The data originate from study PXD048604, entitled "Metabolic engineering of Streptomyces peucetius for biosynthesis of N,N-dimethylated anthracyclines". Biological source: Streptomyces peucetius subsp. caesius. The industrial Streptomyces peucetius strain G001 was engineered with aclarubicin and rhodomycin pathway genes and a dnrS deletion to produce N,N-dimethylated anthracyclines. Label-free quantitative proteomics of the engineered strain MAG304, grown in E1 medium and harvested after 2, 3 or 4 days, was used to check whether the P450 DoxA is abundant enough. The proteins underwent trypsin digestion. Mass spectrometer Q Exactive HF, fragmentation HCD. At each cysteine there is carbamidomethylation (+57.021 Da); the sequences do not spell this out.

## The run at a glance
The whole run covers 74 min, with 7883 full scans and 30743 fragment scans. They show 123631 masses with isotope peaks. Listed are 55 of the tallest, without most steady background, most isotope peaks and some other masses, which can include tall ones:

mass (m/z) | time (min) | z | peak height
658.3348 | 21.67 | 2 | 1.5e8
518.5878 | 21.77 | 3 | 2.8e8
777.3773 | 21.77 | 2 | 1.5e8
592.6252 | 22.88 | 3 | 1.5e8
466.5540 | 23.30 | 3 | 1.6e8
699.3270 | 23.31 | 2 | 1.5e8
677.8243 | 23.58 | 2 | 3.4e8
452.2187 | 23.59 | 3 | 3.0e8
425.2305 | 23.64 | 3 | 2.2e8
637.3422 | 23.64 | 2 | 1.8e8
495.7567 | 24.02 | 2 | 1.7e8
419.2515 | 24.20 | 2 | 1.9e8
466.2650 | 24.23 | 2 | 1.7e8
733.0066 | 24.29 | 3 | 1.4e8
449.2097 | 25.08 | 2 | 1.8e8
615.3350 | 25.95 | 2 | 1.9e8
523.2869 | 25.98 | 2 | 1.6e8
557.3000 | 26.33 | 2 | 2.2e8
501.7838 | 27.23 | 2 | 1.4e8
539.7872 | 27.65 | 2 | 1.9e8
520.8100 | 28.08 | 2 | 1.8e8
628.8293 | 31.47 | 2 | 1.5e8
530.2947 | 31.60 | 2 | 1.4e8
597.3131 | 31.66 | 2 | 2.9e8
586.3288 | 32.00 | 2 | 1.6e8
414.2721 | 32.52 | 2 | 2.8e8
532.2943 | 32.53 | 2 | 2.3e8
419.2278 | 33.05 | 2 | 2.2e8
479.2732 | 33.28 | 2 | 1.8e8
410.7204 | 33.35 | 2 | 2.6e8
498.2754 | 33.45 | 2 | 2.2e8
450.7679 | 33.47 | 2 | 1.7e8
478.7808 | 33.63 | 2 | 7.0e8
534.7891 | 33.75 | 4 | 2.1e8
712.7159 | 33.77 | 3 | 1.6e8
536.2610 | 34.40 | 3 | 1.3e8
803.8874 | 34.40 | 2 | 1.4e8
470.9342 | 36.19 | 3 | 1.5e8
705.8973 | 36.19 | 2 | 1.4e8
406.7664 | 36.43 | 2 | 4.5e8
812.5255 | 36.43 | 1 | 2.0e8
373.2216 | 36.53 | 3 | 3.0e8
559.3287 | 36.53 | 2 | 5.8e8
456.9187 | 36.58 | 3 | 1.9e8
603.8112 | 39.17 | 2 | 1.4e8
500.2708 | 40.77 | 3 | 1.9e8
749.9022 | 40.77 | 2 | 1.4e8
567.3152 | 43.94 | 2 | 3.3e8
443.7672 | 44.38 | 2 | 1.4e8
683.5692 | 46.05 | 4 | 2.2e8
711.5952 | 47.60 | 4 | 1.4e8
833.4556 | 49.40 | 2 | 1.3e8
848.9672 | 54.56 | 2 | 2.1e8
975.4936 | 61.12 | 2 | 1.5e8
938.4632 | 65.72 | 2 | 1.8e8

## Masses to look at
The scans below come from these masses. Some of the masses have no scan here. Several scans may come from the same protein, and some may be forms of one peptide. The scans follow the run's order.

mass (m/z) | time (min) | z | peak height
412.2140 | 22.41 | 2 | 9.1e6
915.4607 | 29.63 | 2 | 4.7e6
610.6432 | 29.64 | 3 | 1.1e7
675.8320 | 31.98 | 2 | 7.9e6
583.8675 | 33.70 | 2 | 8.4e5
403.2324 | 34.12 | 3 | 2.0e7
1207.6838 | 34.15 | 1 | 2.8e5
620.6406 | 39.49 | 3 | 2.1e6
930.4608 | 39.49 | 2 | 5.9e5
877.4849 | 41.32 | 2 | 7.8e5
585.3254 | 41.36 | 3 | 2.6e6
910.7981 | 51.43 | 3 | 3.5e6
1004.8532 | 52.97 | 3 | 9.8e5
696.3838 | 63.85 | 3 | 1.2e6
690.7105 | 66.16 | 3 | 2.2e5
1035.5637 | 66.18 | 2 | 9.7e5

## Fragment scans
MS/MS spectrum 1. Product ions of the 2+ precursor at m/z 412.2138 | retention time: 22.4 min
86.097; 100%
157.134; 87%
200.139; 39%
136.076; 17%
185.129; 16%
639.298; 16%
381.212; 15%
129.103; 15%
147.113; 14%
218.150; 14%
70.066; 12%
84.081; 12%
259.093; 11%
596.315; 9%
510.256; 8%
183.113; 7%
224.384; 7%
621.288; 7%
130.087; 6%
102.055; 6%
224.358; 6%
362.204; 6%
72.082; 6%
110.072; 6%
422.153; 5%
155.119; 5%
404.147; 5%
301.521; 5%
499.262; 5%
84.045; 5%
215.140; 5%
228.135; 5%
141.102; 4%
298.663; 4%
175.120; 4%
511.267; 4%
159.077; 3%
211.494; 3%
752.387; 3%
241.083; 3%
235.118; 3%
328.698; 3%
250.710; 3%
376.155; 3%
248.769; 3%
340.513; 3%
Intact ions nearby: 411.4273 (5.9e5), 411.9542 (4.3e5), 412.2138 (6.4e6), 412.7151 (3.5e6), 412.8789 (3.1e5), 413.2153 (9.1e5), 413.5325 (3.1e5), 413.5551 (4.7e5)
Likeliest peptide: ALEEYAK
Match confidence: likely
Runners-up: AIEEYAK (long shot)
I/L variants: identical fragment masses.
Protein: assimilatory sulfite reductase (ferredoxin) (nirB, A0ABY6IL03)
Peak labels (top candidate):
84.045,immonium E-18
84.081,immonium K-17
86.097,immonium L/I
102.055,immonium E
129.103,y1-18
130.087,y1-17
136.076,immonium Y
147.113,y1
157.134,a2
185.129,b2
200.139,y2-18
218.150,y2
241.083,int(EE-18)
259.093,int(EE)
381.212,y3
404.147,int(EEY-18)
422.153,int(EEY)
510.256,y4
621.288,y5-18
639.298,y5
752.387,y6

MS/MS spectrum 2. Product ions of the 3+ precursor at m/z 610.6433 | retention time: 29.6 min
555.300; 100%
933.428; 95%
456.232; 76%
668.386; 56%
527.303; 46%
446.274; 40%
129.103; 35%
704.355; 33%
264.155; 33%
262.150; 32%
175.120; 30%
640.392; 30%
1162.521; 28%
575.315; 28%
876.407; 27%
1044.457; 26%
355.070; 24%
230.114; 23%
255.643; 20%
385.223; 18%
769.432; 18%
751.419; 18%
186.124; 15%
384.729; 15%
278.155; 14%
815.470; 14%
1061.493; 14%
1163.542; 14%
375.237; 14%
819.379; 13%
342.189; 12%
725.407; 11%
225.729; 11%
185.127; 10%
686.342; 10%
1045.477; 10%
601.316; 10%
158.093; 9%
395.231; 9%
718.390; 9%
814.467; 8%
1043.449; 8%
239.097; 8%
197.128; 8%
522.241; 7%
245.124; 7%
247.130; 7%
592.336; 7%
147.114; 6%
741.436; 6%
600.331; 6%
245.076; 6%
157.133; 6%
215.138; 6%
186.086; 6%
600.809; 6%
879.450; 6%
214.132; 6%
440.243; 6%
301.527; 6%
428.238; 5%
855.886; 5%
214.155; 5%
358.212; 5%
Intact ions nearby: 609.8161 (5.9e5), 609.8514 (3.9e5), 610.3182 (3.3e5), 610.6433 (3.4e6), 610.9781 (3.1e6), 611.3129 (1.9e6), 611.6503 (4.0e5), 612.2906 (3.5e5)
Likeliest peptide: RGQNVLTQGGDEEALSR
Match confidence: near certain
Peak labels:
157.133,int(AL-28)
158.093,y1-17
175.120,y1
185.127,int(AL)
186.086,int(GQ)
197.128,int(LT-18)
214.132,b2
215.138,int(LT)
230.114,int(TQ)
245.076,int(DE)
245.124,y2-17
262.150,y2
278.155,b5(2+)
342.189,b3
358.212,y3-17
375.237,y3
385.223,b7(2+)
428.238,a4
440.243,b8-18(2+)
446.274,y4
456.232,b4
522.241,y10-18(2+)
527.303,a5
555.300,b5
575.315,y5
640.392,a6
668.386,b6
686.342,y6-18
704.355,y6
741.436,a7
751.419,b7-18
769.432,b7
819.379,y7
876.407,y8
933.428,y9
1044.457,y10-17
1061.493,y10
1162.521,y11

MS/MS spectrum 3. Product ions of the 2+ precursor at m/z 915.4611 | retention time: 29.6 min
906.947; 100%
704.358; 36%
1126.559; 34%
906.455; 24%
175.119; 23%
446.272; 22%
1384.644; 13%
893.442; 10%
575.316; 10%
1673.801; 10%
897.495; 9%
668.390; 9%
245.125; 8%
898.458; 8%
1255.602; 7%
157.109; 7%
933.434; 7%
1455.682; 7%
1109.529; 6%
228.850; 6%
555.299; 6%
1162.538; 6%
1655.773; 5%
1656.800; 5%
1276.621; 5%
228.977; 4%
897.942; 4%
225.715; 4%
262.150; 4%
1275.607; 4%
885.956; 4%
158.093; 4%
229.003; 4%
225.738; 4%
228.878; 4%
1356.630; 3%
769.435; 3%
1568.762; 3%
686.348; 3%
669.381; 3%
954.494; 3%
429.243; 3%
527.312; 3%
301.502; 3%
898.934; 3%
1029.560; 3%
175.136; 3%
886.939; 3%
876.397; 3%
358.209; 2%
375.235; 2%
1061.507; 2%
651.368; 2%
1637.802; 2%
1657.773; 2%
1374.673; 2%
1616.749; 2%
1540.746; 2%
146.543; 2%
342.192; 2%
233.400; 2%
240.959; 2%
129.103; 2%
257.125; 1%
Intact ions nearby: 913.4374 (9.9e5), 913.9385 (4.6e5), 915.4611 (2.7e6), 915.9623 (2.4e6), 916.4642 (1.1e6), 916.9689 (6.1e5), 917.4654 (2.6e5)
The same neutral mass as scan 2, at another charge and at about the same time. Shared peaks include scan 2's y3, y4, y5, y6, y8, y9, y10 and y11.
Likeliest peptide: RGQNVLTQGGDEEALSR
Match confidence: near certain
Peak labels:
157.109,y1-18
158.093,y1-17
175.119,y1
245.125,y2-17
262.150,y2
342.192,b3
358.209,y3-17
375.235,y3
429.243,y4-17
446.272,y4
555.299,b5
575.316,y5
651.368,b6-17
668.390,b6
686.348,y6-18
704.358,y6
769.435,b7
876.397,y8
897.495,b8
906.455,parent-18(2+)
906.947,parent-17(2+)
933.434,y9
954.494,b9
1061.507,y10
1109.529,b11-17
1126.559,b11
1162.538,y11
1255.602,b12
1275.607,y12
1276.621,y12+i
1374.673,y13
1384.644,b13
1455.682,b14
1568.762,b15
1637.802,b16-18
1655.773,b16
1656.800,y16-17
1673.801,y16

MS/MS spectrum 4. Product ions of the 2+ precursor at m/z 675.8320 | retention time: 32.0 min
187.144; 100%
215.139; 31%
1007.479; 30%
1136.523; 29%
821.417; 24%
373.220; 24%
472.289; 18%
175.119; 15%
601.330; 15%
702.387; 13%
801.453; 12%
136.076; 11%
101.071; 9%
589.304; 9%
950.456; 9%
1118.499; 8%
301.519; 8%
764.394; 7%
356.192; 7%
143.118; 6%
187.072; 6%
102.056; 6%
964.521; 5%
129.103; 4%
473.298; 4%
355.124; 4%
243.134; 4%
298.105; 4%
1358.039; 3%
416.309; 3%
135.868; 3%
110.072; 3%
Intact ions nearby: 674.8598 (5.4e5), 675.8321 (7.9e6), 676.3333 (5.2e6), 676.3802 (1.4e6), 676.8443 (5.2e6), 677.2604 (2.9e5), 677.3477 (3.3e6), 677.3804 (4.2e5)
Likeliest peptide: TLEGEGYEVPTR
Match confidence: near certain
Peak labels:
102.056,immonium E
136.076,immonium Y
175.119,y1
187.072,int(EG)
187.144,a2
215.139,b2
243.134,int(LE)
356.192,y3-17
373.220,y3
472.289,y4
601.330,y5
764.394,y6
821.417,y7
950.456,y8
1007.479,y9
1136.523,y10

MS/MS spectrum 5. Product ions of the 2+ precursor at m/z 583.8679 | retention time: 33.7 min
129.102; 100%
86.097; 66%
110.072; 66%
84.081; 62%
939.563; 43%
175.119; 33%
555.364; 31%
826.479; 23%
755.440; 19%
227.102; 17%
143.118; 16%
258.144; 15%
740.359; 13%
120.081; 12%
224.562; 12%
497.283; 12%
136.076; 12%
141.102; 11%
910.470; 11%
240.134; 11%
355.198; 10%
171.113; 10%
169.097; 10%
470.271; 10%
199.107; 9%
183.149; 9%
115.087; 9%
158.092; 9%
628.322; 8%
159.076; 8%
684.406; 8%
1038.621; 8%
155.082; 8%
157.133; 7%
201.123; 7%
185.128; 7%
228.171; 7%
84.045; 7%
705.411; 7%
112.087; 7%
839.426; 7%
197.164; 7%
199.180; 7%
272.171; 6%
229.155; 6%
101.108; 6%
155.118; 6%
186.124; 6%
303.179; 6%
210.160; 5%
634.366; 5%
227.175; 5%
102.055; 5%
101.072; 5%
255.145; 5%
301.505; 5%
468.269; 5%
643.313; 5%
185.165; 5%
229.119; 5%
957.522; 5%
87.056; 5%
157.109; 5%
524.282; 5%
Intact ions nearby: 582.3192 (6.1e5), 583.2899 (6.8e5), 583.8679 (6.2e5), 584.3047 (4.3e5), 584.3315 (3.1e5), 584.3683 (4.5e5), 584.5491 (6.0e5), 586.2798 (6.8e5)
Likeliest peptide: KVLAAEPAVLR
Match confidence: near certain
Peak labels:
84.045,immonium E-18
84.081,immonium K-17
86.097,immonium L/I
101.108,a1
102.055,immonium E
112.087,immonium R-17
157.109,y1-18
158.092,y1-17
175.119,y1
210.160,b2-18
228.171,b2
555.364,y5
684.406,y6
755.440,y7
826.479,y8
939.563,y9
1038.621,y10

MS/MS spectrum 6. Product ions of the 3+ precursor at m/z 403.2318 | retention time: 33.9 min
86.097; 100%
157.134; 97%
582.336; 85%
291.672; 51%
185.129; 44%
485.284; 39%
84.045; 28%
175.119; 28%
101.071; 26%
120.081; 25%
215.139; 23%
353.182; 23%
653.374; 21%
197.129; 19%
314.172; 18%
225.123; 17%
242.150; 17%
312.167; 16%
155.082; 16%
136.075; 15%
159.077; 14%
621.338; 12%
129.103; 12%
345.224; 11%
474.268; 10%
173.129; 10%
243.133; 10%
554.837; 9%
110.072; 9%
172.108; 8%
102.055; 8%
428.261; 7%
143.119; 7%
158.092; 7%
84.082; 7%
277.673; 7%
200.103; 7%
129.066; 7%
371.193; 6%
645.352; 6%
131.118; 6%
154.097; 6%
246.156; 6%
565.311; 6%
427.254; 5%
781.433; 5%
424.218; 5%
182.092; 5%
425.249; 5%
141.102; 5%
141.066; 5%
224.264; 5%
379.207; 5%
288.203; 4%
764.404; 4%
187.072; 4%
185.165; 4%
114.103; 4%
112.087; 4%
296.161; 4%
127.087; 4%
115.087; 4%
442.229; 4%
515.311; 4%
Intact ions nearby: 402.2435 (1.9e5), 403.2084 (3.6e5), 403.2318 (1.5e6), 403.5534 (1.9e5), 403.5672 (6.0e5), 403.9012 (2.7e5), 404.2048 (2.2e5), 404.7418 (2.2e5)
Likeliest peptide: QLEHLLEVAR
Match confidence: near certain
Peak labels:
84.045,immonium E-18
86.097,immonium L/I
101.071,a1
102.055,immonium E
110.072,immonium H
112.087,immonium R-17
158.092,y1-17
175.119,y1
225.123,b2-17
242.150,b2
246.156,y2
345.224,y3
353.182,b3-18
371.193,b3
474.268,y4
621.338,b5

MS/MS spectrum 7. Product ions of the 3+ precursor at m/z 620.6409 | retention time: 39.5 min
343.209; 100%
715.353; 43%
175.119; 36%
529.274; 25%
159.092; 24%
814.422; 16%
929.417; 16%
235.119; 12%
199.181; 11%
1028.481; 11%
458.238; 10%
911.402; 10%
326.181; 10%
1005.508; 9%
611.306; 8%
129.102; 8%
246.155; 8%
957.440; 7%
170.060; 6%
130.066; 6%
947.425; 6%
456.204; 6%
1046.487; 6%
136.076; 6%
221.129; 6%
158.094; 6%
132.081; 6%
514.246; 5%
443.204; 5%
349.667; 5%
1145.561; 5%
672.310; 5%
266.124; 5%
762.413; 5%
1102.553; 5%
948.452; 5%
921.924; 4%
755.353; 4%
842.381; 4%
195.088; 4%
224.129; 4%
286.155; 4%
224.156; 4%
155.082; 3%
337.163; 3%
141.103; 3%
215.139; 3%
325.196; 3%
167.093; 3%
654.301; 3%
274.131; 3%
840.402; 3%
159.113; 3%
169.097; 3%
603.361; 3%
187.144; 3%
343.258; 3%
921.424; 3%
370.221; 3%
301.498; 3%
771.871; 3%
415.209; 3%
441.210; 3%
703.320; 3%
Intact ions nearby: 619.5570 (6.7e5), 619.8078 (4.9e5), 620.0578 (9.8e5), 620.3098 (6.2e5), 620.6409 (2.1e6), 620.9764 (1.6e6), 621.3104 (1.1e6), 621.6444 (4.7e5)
Likeliest peptide: TFGHAGTTSSVVWADPAR
Match confidence: near certain
Peak labels:
141.103,int(PA-28)
158.094,y1-17
159.092,immonium W
167.093,int(GH-28)
169.097,int(PA)
175.119,y1
195.088,int(GH)
221.129,a2
246.155,y2
266.124,int(GHA)
286.155,int(VW)
325.196,y3-18
326.181,y3-17
343.209,y3
349.667,y6-17(2+)
415.209,a4
441.210,y4-17
443.204,b4
458.238,y4
514.246,b5
529.274,y5
654.301,b7-18
672.310,b7
715.353,y6
755.353,b8-18
814.422,y7
842.381,b9-18
929.417,b10-18
947.425,b10
1028.481,b11-18
1046.487,b11
1145.561,b12

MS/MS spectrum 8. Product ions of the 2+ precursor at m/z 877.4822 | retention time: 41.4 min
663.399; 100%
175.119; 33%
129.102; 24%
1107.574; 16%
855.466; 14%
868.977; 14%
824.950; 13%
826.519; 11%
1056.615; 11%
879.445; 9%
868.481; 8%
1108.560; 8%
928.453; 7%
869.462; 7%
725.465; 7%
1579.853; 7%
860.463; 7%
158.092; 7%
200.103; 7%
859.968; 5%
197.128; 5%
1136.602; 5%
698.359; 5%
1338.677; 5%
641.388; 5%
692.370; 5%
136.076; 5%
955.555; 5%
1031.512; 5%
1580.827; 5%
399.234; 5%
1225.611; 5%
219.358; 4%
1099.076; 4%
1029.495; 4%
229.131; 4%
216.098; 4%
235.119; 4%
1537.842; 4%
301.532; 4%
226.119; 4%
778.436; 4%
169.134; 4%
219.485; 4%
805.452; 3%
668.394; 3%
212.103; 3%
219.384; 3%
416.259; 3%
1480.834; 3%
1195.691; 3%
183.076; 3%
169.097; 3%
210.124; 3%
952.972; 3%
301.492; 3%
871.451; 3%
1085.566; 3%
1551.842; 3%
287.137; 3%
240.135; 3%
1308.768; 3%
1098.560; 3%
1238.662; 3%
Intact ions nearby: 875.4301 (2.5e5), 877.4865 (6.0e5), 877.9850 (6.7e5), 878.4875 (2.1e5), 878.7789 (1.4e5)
Likeliest peptide: AQGGDIRTETPVLGLAR
Match confidence: near certain
Protein: Coproporphyrinogen III oxidase (hemG, A0ABY6IGT2)
Peak labels:
158.092,y1-17
169.134,int(PV-28)
175.119,y1
183.076,b2-17
197.128,int(PV)
200.103,b2
229.131,a3
399.234,y4-17
416.259,y4
663.399,y12(2+)
698.359,b7
725.465,y7
826.519,y8
868.481,parent-18(2+)
868.977,parent-17(2+)
928.453,b9
955.555,y9
1029.495,b10
1056.615,y10
1195.691,y11-17
1225.611,b12
1308.768,y12-17
1338.677,b13
1480.834,y14-17
1537.842,y15-17
1551.842,a16
1579.853,b16

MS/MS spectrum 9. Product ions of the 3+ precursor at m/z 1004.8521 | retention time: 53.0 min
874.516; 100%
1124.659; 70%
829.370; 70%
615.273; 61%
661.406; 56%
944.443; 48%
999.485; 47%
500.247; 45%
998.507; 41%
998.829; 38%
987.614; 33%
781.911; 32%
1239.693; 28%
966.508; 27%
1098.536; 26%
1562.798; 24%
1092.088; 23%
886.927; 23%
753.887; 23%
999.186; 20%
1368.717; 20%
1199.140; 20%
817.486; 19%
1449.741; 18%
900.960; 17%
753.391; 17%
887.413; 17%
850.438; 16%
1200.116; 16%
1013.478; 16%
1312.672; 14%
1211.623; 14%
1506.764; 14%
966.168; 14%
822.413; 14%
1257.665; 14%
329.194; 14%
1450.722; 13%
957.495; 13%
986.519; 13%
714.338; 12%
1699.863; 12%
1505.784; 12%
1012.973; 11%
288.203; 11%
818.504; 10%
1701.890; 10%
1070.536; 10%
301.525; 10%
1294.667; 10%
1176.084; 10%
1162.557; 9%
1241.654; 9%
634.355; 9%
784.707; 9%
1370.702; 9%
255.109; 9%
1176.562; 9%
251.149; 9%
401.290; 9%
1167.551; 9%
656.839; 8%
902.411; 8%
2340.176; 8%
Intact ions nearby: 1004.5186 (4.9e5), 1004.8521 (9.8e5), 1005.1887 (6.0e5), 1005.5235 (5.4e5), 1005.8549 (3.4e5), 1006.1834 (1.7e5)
Likeliest peptide: DRLDDVDGIVLTHGHEDHIGGVPYLLR selected as M+1
Match confidence: near certain
Peak labels:
251.149,int(HI)
255.109,b2-17
288.203,y2
401.290,y3
500.247,b4
615.273,b5
656.839,b12(2+)
661.406,y5
714.338,b6
753.391,y13(2+)
753.887,b14(2+)
781.911,y14(2+)
817.486,y7
822.413,b15(2+)
829.370,b7
850.438,y15(2+)
874.516,y8
886.927,b16(2+)
900.960,y16(2+)
944.443,b17(2+)
957.495,y17(2+)
966.168,y26(3+)
966.508,y26(3+)+i
987.614,y9
998.507,parent-18(3+)
998.829,parent-17(3+)
999.485,b9
1012.973,b18(2+)
1013.478,b18(2+)+i
1092.088,y20(2+)
1098.536,b10
1124.659,y10
1167.551,b22-17(2+)
1176.084,b22(2+)
1199.140,y22(2+)
1211.623,b11
1239.693,y11
1294.667,b12-18
1312.672,b12
1368.717,y12
1370.702,y25(2+)
1449.741,b13
1505.784,y13
1506.764,b14
1562.798,y14
1699.863,y15

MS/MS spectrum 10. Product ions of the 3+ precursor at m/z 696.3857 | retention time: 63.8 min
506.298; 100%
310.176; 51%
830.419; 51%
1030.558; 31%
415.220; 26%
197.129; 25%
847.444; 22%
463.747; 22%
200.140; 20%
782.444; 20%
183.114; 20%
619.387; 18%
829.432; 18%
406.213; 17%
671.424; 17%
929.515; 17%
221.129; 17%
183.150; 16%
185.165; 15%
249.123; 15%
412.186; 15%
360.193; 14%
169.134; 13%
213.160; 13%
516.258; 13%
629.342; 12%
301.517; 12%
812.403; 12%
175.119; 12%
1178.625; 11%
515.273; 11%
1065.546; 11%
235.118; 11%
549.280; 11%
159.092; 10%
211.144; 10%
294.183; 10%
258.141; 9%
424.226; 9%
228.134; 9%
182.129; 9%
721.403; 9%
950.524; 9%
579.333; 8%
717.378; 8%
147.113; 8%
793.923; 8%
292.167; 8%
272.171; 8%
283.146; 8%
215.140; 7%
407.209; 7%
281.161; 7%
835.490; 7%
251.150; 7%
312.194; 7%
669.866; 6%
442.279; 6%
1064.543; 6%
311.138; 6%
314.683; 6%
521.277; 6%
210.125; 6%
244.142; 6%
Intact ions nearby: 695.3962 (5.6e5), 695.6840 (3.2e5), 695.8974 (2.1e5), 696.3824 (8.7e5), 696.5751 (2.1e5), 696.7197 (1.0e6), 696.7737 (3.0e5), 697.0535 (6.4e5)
Likeliest peptide: QVAPHLSNPLTFYLPVYK
Match confidence: near certain
Peak labels:
147.113,y1
169.134,int(PV-28)
183.150,int(PL-28)
197.129,int(PV)
200.140,a2
210.125,b2-18
211.144,int(PL)
215.140,int(LT)
221.129,int(TF-28)
228.134,b2
235.118,int(PH)
249.123,int(TF)
251.150,int(HL)
258.141,b5-18(2+)
281.161,b3-18
283.146,int(FY-28)
292.167,y2-18
294.183,int(PLT-18)
310.176,y2
311.138,int(FY)
312.194,int(PLT)
314.683,b6-18(2+)
360.193,int(PVY)
412.186,int(TFY)
415.220,b8-18(2+)
424.226,b8(2+)
463.747,b9-18(2+)
506.298,y4
515.273,b5-18
516.258,b5-17
521.277,int(FYLP)
549.280,int(PHLSN)
619.387,y5
629.342,b6-17
782.444,y6
829.432,b8-18
830.419,b8-17
847.444,b8
929.515,y7
1030.558,y8

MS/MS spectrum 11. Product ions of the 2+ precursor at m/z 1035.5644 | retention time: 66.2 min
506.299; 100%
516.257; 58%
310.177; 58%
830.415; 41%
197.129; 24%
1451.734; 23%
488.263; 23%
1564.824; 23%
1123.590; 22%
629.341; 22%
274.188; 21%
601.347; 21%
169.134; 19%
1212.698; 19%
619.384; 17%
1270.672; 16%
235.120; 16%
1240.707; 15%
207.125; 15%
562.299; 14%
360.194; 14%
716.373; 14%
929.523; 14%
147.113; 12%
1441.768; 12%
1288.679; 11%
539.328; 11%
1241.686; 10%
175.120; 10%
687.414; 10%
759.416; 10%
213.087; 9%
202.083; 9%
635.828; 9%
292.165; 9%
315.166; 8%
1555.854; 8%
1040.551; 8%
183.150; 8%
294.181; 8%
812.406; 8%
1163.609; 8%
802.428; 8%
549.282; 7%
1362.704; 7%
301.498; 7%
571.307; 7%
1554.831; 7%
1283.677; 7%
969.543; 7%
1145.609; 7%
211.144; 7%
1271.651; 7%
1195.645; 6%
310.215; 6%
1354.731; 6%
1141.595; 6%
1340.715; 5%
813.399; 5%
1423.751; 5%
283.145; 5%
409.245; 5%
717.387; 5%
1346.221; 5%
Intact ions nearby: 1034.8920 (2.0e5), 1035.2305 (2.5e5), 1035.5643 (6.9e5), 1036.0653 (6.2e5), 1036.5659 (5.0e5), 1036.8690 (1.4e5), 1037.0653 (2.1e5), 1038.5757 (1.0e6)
Against scan 10, this peptide measures about 17.02 Da lighter. The peaks in common include that scan's y1, y2, y4, y5 and y7. Shifted by that mass: scan 10's b8 to 830.415.
Likeliest peptide: [-17.0265]-QVAPHLSNPLTFYLPVYK
Match confidence: near certain
Peak labels:
147.113,y1
169.134,int(PV-28)
183.150,int(PL-28)
197.129,int(PV)
202.083,int(SN)
207.125,int(PH-28)
211.144,int(PL)
235.120,int(PH)
292.165,y2-18
310.177,y2
310.215,int(LPV)
315.166,int(LSN)
360.194,int(PVY)
409.245,y3
488.263,a5
506.299,y4
516.257,b5
549.282,int(PHLSN)
562.299,b11-18(2+)
571.307,b11(2+)
601.347,a6
619.384,y5
629.341,b6
635.828,b12-18(2+)
716.373,b7
812.406,b8-18
813.399,b8-17
830.415,b8
929.523,y7
1040.551,b10
1123.590,b11-18
1141.595,b11
1240.707,y10
1270.672,b12-18
1271.651,b12-17
1288.679,b12
1354.731,y11
1423.751,y12-18
1441.768,y12
1451.734,b13
1564.824,b14

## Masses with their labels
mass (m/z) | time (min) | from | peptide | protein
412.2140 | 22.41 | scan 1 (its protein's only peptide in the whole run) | ALEEYAK (I or L uncertain) | nirB (rests on one peptide)
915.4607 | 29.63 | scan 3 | RGQNVLTQGGDEEALSR | -
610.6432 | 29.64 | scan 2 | RGQNVLTQGGDEEALSR | -
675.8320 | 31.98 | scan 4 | TLEGEGYEVPTR | -
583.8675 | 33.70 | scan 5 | KVLAAEPAVLR | -
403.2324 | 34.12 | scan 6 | QLEHLLEVAR | -
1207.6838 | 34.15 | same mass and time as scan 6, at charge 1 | QLEHLLEVAR | -
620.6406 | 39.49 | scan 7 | TFGHAGTTSSVVWADPAR | -
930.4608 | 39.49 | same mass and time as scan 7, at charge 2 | TFGHAGTTSSVVWADPAR | -
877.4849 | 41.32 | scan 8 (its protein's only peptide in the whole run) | AQGGDIRTETPVLGLAR | hemG (rests on one peptide)
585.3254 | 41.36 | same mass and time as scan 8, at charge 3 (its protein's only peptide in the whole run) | AQGGDIRTETPVLGLAR | hemG (rests on one peptide)
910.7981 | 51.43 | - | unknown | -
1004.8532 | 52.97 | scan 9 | DRLDDVDGIVLTHGHEDHIGGVPYLLR selected as M+1 | -
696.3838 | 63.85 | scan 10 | QVAPHLSNPLTFYLPVYK | -
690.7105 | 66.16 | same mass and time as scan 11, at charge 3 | [-17.0265]-QVAPHLSNPLTFYLPVYK | -
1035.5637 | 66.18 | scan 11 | [-17.0265]-QVAPHLSNPLTFYLPVYK | -